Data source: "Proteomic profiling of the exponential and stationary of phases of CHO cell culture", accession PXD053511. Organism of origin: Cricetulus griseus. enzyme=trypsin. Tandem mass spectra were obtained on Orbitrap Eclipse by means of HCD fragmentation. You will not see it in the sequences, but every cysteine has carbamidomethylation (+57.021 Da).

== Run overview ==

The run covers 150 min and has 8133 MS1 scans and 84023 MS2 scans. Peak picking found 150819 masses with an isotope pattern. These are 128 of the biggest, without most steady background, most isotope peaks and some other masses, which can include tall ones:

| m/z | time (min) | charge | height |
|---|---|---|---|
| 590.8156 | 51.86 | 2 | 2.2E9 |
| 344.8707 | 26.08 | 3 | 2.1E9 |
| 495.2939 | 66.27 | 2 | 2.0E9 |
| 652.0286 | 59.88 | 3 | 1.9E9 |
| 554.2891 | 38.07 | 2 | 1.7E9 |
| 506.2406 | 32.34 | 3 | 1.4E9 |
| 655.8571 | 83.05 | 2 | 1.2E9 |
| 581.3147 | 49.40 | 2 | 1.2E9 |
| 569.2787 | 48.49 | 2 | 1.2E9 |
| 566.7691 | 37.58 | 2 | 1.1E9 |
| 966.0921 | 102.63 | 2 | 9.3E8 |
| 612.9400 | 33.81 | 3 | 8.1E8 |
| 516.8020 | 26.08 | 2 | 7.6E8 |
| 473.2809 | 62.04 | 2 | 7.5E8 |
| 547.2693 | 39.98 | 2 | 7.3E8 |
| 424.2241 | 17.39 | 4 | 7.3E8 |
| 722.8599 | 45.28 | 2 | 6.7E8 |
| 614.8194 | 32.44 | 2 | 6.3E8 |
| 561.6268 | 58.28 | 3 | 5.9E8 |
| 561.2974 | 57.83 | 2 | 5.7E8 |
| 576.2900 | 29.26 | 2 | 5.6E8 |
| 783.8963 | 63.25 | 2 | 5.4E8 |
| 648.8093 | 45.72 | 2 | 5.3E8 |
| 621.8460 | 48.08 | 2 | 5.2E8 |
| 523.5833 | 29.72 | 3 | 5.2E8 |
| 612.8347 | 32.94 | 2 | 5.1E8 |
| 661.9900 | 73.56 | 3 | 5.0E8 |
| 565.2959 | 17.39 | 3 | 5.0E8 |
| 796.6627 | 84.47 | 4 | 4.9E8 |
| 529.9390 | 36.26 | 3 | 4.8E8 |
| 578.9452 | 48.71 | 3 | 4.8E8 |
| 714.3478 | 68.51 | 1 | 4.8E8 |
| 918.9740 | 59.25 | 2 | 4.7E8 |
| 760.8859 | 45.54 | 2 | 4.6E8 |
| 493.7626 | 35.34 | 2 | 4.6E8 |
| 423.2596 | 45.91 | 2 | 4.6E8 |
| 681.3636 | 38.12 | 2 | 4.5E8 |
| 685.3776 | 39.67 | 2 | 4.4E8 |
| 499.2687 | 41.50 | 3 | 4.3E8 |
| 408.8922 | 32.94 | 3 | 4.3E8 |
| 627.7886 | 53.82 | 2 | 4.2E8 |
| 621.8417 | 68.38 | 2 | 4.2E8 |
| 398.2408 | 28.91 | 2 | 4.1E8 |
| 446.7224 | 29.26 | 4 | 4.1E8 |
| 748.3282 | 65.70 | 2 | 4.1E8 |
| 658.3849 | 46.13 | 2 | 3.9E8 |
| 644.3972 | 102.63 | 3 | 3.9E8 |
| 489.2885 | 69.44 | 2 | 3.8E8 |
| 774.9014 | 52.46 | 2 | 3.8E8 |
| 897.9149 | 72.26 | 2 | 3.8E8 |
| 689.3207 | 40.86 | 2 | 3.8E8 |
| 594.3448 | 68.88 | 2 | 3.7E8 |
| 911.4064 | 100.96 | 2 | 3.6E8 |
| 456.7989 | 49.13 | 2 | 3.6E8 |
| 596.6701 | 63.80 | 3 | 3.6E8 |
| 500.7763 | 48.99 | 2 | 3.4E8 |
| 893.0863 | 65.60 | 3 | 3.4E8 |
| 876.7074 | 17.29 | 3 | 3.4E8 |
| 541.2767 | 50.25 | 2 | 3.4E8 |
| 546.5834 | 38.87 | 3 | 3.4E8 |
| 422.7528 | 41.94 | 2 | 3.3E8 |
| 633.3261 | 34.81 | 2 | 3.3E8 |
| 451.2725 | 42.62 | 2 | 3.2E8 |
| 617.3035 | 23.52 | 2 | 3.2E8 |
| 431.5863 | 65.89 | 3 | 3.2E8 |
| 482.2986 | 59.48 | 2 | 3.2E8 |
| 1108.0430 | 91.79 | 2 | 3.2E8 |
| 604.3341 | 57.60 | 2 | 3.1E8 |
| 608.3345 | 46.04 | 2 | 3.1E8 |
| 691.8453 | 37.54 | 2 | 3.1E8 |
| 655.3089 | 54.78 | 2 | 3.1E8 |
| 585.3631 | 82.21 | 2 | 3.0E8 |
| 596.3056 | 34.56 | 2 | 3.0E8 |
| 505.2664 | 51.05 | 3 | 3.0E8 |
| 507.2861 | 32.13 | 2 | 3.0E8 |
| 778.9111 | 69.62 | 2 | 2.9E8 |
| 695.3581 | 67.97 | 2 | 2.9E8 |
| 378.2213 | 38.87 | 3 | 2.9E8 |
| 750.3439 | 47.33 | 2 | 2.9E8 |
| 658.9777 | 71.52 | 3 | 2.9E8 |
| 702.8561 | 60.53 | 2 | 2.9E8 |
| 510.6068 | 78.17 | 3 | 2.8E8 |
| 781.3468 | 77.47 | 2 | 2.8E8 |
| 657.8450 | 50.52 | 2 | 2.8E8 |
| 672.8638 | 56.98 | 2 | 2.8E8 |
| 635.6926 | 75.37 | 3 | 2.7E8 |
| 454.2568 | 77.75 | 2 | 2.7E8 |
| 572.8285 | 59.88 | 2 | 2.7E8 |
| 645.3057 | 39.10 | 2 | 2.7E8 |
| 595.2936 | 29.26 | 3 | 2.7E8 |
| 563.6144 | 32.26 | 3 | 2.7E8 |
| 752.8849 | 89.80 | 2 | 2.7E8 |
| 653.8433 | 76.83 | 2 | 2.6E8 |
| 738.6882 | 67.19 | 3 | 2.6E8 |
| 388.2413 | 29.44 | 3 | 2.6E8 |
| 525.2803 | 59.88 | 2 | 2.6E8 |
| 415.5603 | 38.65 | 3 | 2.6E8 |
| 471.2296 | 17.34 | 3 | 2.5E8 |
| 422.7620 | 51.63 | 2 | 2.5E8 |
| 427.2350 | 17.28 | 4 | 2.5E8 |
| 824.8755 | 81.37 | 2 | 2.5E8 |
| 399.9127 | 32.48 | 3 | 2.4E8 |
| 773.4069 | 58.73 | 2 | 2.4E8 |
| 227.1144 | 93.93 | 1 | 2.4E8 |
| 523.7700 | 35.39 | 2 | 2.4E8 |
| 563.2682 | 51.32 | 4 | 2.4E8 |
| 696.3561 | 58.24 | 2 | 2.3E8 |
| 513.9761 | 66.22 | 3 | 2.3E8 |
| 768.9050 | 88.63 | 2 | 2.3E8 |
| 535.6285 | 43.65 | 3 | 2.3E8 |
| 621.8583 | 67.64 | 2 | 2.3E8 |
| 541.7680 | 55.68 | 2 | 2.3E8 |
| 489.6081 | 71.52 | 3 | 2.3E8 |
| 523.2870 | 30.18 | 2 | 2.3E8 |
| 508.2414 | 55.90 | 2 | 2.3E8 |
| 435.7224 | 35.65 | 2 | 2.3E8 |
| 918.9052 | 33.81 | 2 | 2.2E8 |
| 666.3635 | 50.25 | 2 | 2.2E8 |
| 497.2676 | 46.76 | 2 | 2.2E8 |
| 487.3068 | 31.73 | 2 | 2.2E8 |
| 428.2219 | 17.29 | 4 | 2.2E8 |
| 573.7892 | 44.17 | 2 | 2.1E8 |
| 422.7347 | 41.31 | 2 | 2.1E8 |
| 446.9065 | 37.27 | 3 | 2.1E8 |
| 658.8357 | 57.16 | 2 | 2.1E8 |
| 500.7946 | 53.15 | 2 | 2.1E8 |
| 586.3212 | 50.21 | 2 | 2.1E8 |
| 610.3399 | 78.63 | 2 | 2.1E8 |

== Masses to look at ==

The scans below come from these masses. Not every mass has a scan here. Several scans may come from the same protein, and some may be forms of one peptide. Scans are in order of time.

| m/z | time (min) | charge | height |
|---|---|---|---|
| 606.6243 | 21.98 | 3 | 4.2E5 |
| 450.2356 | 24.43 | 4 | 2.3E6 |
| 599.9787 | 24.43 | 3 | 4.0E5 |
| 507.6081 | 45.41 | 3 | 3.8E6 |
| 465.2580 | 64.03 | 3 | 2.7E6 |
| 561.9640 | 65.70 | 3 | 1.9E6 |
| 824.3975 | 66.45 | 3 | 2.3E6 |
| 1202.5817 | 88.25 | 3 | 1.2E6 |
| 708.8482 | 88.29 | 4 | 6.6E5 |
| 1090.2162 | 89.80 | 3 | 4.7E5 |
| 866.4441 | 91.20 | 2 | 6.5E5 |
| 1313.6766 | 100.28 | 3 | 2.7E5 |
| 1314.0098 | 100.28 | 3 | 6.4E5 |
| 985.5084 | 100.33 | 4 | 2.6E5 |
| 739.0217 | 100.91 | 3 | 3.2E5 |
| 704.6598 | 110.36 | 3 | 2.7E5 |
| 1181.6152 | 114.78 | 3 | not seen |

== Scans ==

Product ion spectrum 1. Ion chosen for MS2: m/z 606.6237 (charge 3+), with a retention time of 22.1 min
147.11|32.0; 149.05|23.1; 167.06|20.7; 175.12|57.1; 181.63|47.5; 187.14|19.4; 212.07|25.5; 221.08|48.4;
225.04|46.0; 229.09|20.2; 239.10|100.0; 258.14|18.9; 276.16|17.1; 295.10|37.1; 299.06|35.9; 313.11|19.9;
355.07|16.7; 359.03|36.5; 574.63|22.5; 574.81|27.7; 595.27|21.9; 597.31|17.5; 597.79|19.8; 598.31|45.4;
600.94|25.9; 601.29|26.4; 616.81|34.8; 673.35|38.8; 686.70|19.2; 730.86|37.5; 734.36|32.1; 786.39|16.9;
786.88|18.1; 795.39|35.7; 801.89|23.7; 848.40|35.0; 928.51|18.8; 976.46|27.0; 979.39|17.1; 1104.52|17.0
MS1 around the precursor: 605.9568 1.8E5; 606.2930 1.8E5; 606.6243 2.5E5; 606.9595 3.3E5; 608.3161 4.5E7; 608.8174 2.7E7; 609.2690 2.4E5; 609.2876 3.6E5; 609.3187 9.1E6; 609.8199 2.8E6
Peak identities: 147.11 -> y1 | 276.16 -> y2 | 734.36 -> y6 | 848.40 -> y7 | 976.46 -> y8 | 1104.52 -> y9 | 616.81 -> y10^2 | 673.35 -> y11^2 | 730.86 -> y12^2 | 795.39 -> y13^2 | 229.09 -> b2 | 258.14 -> y2-H2O | 786.39 -> y13-H2O^2 | 786.88 -> y13-NH3^2 | 212.07 -> b2-NH3 | 600.94 -> precursor-NH3^3
Interpretation: NNEDLKQQNSELEEK
Estimated probability: 99%
Other candidates: none

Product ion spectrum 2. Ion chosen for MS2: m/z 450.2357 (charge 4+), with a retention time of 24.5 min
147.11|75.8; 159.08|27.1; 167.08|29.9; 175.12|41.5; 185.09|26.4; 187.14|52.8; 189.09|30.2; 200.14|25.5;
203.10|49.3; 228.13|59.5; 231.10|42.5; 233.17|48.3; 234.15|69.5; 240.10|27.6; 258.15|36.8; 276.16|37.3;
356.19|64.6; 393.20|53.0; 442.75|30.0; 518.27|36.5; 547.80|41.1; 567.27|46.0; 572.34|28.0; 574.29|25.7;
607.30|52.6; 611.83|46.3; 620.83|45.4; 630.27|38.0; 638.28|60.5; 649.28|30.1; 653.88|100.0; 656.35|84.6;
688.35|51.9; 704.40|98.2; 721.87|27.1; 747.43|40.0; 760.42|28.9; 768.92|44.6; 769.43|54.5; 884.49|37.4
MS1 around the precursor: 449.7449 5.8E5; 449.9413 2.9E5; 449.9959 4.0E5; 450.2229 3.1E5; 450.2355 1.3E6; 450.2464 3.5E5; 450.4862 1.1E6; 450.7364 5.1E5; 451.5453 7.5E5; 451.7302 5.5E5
Peak identities: 147.11 -> y1 | 276.16 -> y2 | 203.10 -> y3^2 | 747.43 -> y6 | 884.49 -> y7 | 442.75 -> y7^2 | 620.83 -> y10^2 | 656.35 -> y11^2 | 721.87 -> y12^2 | 228.13 -> b2 | 356.19 -> b3 | 258.15 -> y2-H2O | 547.80 -> y9-NH3^2 | 611.83 -> y10-H2O^2 | 200.14 -> a2
Interpretation: VQQMAEQVHTLKEEK
Estimated probability: 99%
Other candidates: none

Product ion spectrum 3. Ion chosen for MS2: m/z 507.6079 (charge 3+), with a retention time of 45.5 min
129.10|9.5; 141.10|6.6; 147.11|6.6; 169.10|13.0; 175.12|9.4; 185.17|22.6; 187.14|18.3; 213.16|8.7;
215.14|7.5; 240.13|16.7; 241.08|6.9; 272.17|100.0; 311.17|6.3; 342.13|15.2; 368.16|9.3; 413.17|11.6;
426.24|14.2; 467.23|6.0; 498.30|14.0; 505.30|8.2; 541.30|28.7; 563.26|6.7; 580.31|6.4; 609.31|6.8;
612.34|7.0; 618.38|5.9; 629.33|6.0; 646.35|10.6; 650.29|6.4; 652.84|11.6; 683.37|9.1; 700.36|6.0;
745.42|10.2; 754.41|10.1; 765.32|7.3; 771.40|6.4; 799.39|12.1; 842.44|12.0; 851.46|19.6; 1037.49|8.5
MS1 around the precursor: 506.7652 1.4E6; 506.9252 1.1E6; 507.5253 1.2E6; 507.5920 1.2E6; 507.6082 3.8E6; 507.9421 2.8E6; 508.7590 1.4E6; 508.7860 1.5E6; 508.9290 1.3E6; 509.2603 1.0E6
Peak identities: 175.12 -> y1 | 272.17 -> y2 | 629.33 -> y5 | 700.36 -> y6 | 771.40 -> y7 | 842.44 -> y8 | 213.16 -> b2 | 580.31 -> b5 | 185.17 -> a2 | 368.16 -> int TEH | 467.23 -> int TEHV
Interpretation: VLTEHVAAAELDPR
Estimated probability: 99%
Other candidates: none

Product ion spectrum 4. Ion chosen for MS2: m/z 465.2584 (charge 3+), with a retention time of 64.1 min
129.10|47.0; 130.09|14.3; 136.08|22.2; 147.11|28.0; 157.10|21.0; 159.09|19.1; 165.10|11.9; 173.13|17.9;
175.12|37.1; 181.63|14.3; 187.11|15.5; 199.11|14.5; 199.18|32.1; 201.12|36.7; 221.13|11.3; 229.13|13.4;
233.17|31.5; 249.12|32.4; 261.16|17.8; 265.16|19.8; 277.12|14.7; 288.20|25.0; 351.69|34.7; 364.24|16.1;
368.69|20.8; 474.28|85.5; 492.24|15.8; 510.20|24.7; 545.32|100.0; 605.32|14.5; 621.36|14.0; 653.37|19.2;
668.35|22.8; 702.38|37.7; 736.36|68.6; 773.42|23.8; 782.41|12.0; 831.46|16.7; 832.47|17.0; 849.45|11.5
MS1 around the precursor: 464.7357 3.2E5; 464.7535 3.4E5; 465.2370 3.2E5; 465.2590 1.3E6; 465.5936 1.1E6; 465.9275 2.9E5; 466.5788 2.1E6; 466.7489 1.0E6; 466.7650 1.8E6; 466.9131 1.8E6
Peak identities: 175.12 -> y1 | 288.20 -> y2 | 474.28 -> y3 | 545.32 -> y4 | 364.24 -> b3 | 736.36 -> b6 | 368.69 -> b6^2 | 849.45 -> b7 | 229.13 -> y3-NH3^2 | 199.18 -> a2 | 510.20 -> int HEQD | 159.09 -> immonium W
Interpretation: LIHEQDLAWLR
Estimated probability: 99%
Other candidates: none

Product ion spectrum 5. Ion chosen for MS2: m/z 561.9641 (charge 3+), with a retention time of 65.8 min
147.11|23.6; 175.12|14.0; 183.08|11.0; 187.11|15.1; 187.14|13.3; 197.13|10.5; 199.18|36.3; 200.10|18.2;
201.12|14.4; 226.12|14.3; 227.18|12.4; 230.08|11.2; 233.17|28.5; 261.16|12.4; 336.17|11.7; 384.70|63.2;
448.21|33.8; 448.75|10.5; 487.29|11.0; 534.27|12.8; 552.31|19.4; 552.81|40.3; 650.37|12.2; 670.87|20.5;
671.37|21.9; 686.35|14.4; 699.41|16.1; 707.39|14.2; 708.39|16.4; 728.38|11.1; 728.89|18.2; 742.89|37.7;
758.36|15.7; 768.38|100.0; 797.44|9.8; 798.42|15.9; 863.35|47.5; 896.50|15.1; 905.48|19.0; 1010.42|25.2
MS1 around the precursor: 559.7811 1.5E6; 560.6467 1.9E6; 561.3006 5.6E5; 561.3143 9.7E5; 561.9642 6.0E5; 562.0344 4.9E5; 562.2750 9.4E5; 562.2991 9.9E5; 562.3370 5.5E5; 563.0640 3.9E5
Peak identities: 147.11 -> y1 | 905.48 -> y8 | 686.35 -> y12^2 | 742.89 -> y13^2 | 200.10 -> b2 | 183.08 -> b2-NH3
Interpretation: AQLETHVGQLMESLK
Estimated probability: 90%
Other candidates: none

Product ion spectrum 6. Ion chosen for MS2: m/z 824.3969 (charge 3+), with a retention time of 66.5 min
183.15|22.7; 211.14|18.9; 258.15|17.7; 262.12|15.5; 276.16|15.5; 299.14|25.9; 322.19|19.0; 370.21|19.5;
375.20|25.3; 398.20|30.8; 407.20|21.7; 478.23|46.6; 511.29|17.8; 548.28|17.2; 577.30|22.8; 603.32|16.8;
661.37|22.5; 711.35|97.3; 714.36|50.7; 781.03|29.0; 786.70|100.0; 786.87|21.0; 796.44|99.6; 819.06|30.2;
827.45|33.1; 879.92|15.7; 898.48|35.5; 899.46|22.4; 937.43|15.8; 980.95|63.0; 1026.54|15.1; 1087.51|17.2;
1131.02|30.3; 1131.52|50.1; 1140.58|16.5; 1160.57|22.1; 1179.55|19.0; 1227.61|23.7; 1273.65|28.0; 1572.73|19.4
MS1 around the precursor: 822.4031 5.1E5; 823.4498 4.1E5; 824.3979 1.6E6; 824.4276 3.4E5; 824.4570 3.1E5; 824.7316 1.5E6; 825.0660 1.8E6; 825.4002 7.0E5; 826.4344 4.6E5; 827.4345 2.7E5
Peak identities: 276.16 -> y2 | 407.20 -> y3 | 478.23 -> y4 | 577.30 -> y5 | 714.36 -> y6 | 827.45 -> y7 | 898.48 -> y8 | 1026.54 -> y9 | 1140.58 -> y10 | 1227.61 -> y11 | 1572.73 -> y14 | 786.87 -> y14^2 | 879.92 -> y16^2 | 937.43 -> y17^2 | 980.95 -> y18^2 | 1087.51 -> y20^2 | 1131.02 -> y21^2 | 1179.55 -> y22^2 | 786.70 -> y22^3 | 211.14 -> b2 | 511.29 -> b5 | 258.15 -> y2-H2O | 183.15 -> a2 | 299.14 -> int PSN | 322.19 -> int ALH | 398.20 -> int PSNV | 1131.52 -> y21^2 M+1
Interpretation: IPSNVSDSVSEESNQALHVAMEK
Estimated probability: 99%
Other candidates: none

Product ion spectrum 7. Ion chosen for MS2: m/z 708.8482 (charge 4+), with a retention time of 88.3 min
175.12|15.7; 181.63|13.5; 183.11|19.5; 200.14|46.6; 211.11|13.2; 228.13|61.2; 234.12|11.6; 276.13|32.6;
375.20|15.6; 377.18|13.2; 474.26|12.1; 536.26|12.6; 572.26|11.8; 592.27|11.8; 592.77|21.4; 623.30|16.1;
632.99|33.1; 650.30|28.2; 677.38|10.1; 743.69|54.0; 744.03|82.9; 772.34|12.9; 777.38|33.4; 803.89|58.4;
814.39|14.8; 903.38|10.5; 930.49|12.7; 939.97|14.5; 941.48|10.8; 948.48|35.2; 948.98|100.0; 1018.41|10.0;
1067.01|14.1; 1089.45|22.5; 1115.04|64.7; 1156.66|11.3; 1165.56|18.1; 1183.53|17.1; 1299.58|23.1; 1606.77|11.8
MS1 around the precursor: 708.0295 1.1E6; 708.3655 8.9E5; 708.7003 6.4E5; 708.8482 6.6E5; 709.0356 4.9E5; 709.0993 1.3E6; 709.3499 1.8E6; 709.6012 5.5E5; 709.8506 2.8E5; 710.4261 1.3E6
Peak identities: 175.12 -> y1 | 572.26 -> y4 | 772.34 -> y6 | 903.38 -> y7 | 1018.41 -> y8 | 1089.45 -> y9 | 1299.58 -> y11 | 650.30 -> y11^2 | 1606.77 -> y14 | 803.89 -> y14^2 | 536.26 -> y14^3 | 1115.04 -> y20^2 | 743.69 -> y20^3 | 1165.56 -> y21^2 | 777.38 -> y21^3 | 228.13 -> b2 | 375.20 -> b3 | 211.11 -> b2-NH3 | 200.14 -> a2 | 276.13 -> int FQ | 377.18 -> int FQT | 623.30 -> int PGMLSH | 744.03 -> y20^3 M+1
Interpretation: INFQTPGMLSHPPIPIADMAEHMER
Estimated probability: 99%
Other candidates: none

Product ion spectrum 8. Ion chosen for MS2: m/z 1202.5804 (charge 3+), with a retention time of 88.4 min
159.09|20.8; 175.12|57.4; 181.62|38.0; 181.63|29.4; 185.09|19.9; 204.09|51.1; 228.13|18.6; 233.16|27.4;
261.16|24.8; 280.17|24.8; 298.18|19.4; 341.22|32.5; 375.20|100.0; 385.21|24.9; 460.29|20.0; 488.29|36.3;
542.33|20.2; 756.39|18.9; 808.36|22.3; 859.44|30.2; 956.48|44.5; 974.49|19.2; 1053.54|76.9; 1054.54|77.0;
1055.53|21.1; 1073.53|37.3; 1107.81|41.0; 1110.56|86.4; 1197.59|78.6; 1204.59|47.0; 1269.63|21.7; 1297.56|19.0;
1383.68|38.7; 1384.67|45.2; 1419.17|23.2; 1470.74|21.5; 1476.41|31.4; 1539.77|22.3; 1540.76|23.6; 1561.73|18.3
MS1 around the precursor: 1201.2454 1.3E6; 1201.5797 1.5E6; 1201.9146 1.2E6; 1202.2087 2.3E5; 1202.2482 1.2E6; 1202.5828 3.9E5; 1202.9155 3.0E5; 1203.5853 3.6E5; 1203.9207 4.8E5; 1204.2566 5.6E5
Peak identities: -
Interpretation: unknown

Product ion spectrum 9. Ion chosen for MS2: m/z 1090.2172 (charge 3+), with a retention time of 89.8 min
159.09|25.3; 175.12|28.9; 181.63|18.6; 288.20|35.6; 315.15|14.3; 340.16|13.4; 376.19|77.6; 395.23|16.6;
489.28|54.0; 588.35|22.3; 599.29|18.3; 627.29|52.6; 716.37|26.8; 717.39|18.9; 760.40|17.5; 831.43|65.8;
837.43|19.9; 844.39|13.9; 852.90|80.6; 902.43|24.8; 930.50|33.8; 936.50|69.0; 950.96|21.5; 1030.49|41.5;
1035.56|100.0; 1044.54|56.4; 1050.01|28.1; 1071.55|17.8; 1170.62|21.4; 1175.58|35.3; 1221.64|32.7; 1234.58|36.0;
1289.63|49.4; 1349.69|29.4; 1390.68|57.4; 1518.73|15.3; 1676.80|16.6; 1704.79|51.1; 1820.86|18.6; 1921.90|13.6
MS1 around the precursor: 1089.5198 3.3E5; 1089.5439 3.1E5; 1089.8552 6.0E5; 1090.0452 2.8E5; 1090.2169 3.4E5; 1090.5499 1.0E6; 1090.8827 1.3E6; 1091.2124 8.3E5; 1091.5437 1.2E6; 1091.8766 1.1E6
Peak identities: 175.12 -> y1 | 288.20 -> y2 | 716.37 -> y6 | 902.43 -> y8 | 1030.49 -> y10 | 1234.58 -> y12 | 1704.79 -> y17 | 852.90 -> y17^2 | 950.96 -> y19^2 | 1050.01 -> y21^2 | 760.40 -> b7 | 1071.55 -> b10 | 1170.62 -> b11 | 844.39 -> y17-NH3^2 | 340.16 -> int QNP | 395.23 -> int VPTP
Interpretation: FLAVSQNPVDVPTPVPTGSQGFGAADQQGDLR
Estimated probability: 90%
Other candidates: none
Further peaks fit a co-eluting peptide: LNDHFPLVVWQTGSGTQTNMNVNEVISNR, 3+, precursor 1090.87. Ions: 376.19 -> y3 | 489.28 -> y4 | 588.35 -> y5 | 627.29 -> b5 | 717.39 -> y6 | 831.43 -> y7 | 837.43 -> b7 | 930.50 -> y8 | 936.50 -> b8 | 1035.56 -> b9 | 1044.54 -> y9 | 1175.58 -> y10 | 1221.64 -> b10 | 1289.63 -> y11 | 1349.69 -> b11 | 1390.68 -> y12 | 1518.73 -> y13 | 1676.80 -> y15 | 1820.86 -> y17 | 1921.90 -> y18

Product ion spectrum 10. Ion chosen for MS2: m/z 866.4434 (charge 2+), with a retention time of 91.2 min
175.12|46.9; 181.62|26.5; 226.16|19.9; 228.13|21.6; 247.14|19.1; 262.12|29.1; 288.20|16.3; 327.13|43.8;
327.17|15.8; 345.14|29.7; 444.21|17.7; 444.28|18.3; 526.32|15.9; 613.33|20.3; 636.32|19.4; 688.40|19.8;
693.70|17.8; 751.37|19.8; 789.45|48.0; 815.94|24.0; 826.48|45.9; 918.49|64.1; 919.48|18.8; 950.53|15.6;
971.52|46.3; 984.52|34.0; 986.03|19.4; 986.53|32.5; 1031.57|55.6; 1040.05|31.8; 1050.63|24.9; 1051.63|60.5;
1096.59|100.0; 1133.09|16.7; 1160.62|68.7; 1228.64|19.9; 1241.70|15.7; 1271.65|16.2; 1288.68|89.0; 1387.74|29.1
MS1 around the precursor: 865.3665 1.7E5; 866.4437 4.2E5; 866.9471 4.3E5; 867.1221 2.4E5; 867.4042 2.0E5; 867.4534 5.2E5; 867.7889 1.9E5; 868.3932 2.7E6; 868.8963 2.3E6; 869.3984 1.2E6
Peak identities: 175.12 -> y1 | 288.20 -> y2 | 688.40 -> y6 | 789.45 -> y7 | 918.49 -> y8 | 1031.57 -> y9 | 1160.62 -> y10 | 1288.68 -> y11 | 1387.74 -> y12 | 345.14 -> b3 | 444.21 -> b4 | 1271.65 -> y11-NH3 | 327.13 -> b3-H2O | 228.13 -> int QV
Interpretation: ESQVQELETSLAELR
Estimated probability: 99%
Other candidates: none

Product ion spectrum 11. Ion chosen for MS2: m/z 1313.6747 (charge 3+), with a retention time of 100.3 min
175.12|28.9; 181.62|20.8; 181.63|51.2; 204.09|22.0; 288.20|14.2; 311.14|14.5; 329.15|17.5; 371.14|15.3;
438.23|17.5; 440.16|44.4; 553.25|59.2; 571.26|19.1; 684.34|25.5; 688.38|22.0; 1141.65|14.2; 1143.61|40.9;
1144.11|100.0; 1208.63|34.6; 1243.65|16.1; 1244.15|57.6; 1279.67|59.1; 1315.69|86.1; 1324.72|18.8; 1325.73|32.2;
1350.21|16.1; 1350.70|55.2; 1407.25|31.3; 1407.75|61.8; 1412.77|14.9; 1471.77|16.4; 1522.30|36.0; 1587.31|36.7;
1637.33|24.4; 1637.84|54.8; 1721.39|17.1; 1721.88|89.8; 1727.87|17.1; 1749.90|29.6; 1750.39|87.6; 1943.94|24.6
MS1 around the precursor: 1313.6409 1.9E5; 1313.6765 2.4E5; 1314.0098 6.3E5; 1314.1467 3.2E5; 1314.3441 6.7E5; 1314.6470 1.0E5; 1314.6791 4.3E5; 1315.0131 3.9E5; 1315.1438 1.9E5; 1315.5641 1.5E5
Peak identities: 175.12 -> y1 | 288.20 -> y2 | 1143.61 -> y21^2 | 1243.65 -> y23^2 | 1350.21 -> y26^2 | 329.15 -> b4 | 311.14 -> b4-H2O | 1144.11 -> y21^2 M+1
Interpretation: EAGALGPATETELAAAAEPGAETALTLQGLRPETAYELR
Estimated probability: 60%
Other candidates: something else (confidence 40%)

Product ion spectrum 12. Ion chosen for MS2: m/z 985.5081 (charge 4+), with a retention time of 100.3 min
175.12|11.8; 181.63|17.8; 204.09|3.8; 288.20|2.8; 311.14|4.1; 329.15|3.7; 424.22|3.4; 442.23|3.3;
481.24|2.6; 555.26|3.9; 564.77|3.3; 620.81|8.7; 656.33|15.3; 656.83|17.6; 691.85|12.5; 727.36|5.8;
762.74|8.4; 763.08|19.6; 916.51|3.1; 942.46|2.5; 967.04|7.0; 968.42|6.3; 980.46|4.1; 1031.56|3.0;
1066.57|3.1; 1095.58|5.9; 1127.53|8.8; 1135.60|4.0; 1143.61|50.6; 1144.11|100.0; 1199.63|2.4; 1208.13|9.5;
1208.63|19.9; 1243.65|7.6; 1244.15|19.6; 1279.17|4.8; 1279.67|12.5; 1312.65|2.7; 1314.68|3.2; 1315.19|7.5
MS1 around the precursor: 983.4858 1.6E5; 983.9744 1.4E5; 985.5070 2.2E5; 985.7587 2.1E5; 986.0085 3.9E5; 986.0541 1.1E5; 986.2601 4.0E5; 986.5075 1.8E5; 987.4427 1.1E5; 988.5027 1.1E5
Peak identities: 175.12 -> y1 | 288.20 -> y2 | 1066.57 -> y19^2 | 1143.61 -> y21^2 | 762.74 -> y21^3 | 1208.13 -> y22^2 | 1243.65 -> y23^2 | 1279.17 -> y24^2 | 1314.68 -> y25^2 | 329.15 -> b4 | 442.23 -> b5 | 1127.53 -> b12 | 311.14 -> b4-H2O | 424.22 -> b5-H2O | 481.24 -> b6-H2O | 763.08 -> y21^3 M+1 | 1144.11 -> y21^2 M+1 | 1208.63 -> y22^2 M+1 | 1244.15 -> y23^2 M+1 | 1279.67 -> y24^2 M+1 | 1315.19 -> y25^2 M+1
Interpretation: EAGALGPATETELAAAAEPGAETALTLQGLRPETAYELR
Estimated probability: 90%
Other candidates: none

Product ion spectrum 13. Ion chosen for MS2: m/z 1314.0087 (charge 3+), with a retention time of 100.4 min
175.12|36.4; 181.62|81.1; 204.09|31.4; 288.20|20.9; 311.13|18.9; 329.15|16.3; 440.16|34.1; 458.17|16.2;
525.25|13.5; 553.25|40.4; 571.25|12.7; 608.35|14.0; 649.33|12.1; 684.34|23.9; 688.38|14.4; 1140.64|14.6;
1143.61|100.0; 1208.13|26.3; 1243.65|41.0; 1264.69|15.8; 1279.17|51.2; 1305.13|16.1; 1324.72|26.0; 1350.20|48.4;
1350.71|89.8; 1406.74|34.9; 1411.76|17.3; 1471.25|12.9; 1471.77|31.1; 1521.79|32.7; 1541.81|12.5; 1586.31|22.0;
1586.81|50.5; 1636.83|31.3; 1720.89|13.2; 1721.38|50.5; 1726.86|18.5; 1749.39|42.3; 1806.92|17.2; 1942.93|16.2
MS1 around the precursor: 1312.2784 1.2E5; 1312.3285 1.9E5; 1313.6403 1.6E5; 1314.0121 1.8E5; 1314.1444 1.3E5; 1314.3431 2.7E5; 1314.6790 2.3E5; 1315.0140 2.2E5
Peak identities: 175.12 -> y1 | 288.20 -> y2 | 1143.61 -> y21^2 | 1208.13 -> y22^2 | 1243.65 -> y23^2 | 1279.17 -> y24^2 | 1350.20 -> y26^2 | 1406.74 -> y27^2 | 1521.79 -> y29^2 | 1586.31 -> y30^2 | 1636.83 -> y31^2 | 1720.89 -> y33^2 | 1749.39 -> y34^2 | 329.15 -> b4 | 311.13 -> b4-H2O | 649.33 -> b8-H2O | 1350.71 -> y26^2 M+1 | 1586.81 -> y30^2 M+1 | 1721.38 -> y33^2 M+1
Interpretation: EAGALGPATETELAAAAEPGAETALTLQGLRPETAYELR selected as M+1
Estimated probability: 90%
Other candidates: none

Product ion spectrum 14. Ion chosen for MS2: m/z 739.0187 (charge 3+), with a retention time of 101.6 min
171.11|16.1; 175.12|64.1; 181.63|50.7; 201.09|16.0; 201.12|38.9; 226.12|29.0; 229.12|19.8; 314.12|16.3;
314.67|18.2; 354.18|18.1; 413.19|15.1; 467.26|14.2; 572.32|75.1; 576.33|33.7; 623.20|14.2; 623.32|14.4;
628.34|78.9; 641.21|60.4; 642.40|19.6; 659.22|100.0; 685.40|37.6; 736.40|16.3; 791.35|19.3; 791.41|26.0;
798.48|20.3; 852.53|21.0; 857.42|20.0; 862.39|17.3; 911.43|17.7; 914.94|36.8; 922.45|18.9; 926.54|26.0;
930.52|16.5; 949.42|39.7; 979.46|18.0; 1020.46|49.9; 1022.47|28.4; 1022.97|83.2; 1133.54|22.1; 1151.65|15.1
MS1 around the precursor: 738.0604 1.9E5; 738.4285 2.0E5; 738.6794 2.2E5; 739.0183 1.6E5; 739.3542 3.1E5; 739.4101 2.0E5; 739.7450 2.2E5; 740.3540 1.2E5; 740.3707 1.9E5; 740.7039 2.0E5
Peak identities: 175.12 -> y1 | 791.35 -> y6 | 862.39 -> y7 | 949.42 -> y8 | 1020.46 -> y9 | 1133.54 -> y10 | 201.09 -> b2 | 314.12 -> b3-H2O | 413.19 -> b4-H2O
Interpretation: EAMVAFFNTAIASAEEEQTR
Estimated probability: 90%
Other candidates: none

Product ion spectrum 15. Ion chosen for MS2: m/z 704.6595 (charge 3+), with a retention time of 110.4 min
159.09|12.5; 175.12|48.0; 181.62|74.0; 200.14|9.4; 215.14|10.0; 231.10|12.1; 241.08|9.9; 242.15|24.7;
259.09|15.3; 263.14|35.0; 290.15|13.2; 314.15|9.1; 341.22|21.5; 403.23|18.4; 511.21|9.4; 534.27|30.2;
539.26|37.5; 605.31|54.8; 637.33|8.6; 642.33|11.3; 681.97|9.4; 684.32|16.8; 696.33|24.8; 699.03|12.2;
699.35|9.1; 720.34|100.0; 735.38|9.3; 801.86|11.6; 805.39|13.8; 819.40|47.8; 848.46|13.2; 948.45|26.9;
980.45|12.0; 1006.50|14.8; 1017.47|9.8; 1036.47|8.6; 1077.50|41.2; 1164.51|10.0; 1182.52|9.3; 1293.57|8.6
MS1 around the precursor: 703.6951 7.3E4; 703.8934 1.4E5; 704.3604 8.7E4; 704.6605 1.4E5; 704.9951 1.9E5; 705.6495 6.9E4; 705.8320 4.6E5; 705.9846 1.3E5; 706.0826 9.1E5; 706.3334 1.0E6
Peak identities: 175.12 -> y1 | 290.15 -> y2 | 403.23 -> y3 | 534.27 -> y4 | 605.31 -> y5 | 720.34 -> y6 | 819.40 -> y7 | 948.45 -> y8 | 1077.50 -> y9 | 242.15 -> b2 | 341.22 -> b3 | 642.33 -> b5 | 805.39 -> b6 | 1164.51 -> b9 | 1293.57 -> b10 | 1017.47 -> b8-H2O | 231.10 -> int TE | 241.08 -> int EE-H2O | 259.09 -> int EE | 159.09 -> immonium W
Interpretation: IQVWDYTEEEVDAMLDR
Estimated probability: 99%
Other candidates: none

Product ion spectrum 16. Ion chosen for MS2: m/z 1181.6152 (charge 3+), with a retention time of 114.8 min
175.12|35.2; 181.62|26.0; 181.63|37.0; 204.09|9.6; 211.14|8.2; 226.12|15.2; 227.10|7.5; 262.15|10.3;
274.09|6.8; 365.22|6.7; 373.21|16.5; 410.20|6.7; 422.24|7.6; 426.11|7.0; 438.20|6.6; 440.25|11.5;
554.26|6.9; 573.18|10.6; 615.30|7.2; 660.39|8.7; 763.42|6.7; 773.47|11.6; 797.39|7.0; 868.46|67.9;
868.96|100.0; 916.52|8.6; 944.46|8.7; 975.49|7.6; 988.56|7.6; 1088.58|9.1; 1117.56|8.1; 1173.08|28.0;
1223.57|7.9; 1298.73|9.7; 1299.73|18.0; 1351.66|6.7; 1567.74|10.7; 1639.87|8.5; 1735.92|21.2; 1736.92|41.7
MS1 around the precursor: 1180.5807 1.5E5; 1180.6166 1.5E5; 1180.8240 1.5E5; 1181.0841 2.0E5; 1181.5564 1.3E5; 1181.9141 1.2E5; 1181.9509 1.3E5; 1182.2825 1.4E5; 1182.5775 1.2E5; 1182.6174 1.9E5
Peak identities: 175.12 -> y1 | 660.39 -> y5 | 773.47 -> y6 | 1298.73 -> y11 | 1735.92 -> y15 | 868.46 -> y15^2 | 615.30 -> b6 | 944.46 -> b9 | 1223.57 -> b12-NH3 | 226.12 -> int GAP | 438.20 -> int PPEN | 440.25 -> int PGALT | 868.96 -> y15^2 M+1 | 1736.92 -> y15 M+1
Interpretation: EVSLADSIEPAQGAPGALTPPENPTAQQIMQLLR
Estimated probability: 60%
Other candidates: something else (confidence 40%)

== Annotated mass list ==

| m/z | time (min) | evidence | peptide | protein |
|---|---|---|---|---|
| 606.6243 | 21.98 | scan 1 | NNEDLKQQNSELEEK | Golga2 |
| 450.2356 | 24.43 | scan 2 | VQQMAEQVHTLKEEK | Golga2 |
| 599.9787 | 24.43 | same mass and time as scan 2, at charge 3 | VQQMAEQVHTLKEEK | Golga2 |
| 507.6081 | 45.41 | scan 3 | VLTEHVAAAELDPR | Dnph1 |
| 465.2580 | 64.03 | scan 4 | LIHEQDLAWLR | Dnph1 |
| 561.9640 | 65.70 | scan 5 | AQLETHVGQLMESLK | Golga2 |
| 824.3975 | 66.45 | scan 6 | IPSNVSDSVSEESNQALHVAMEK | Golga2 |
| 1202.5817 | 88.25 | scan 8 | not assigned | - |
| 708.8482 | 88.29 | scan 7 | INFQTPGMLSHPPIPIADMAEHMER | Ptprs |
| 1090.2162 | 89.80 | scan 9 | FLAVSQNPVDVPTPVPTGSQGFGAADQQGDLR | Golga2 |
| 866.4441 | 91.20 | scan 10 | ESQVQELETSLAELR | Golga2 |
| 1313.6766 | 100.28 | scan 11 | EAGALGPATETELAAAAEPGAETALTLQGLRPETAYELR (uncertain) | Ptprs, if the peptide is right |
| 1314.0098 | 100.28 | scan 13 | EAGALGPATETELAAAAEPGAETALTLQGLRPETAYELR selected as M+1 | Ptprs |
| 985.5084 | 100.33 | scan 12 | EAGALGPATETELAAAAEPGAETALTLQGLRPETAYELR | Ptprs |
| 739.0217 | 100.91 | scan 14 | EAMVAFFNTAIASAEEEQTR | Golga2 |
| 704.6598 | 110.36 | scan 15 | IQVWDYTEEEVDAMLDR | Dnph1 |
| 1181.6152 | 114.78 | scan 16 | EVSLADSIEPAQGAPGALTPPENPTAQQIMQLLR (uncertain) | Golga2, if the peptide is right |

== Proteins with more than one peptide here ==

- Scans 1, 2, 5, 6, 9, 10 and 14: 7 peptides of Golgin subfamily A member 2 isoform X2 (Golga2, A0A9J7G9E8). These scans cover residues 338-352, 405-419, 443-457, 461-475, 782-801, 827-849 and 945-976 of its 1044 residues. Scan 16 may belong here too.
- Scans 3, 4 and 15: 3 peptides of 2'-deoxynucleoside 5'-phosphate N-hydrolase 1 (Dnph1, G3HYT5). These scans cover residues 41-54, 64-74 and 129-145 of its 163 residues.
- Scans 7, 12 and 13: 2 peptides of Receptor-type tyrosine-protein phosphatase S (Ptprs, A0A9J7G003). These scans cover residues 947-985 and 1332-1356 of its 1920 residues. Scan 11 may belong here too.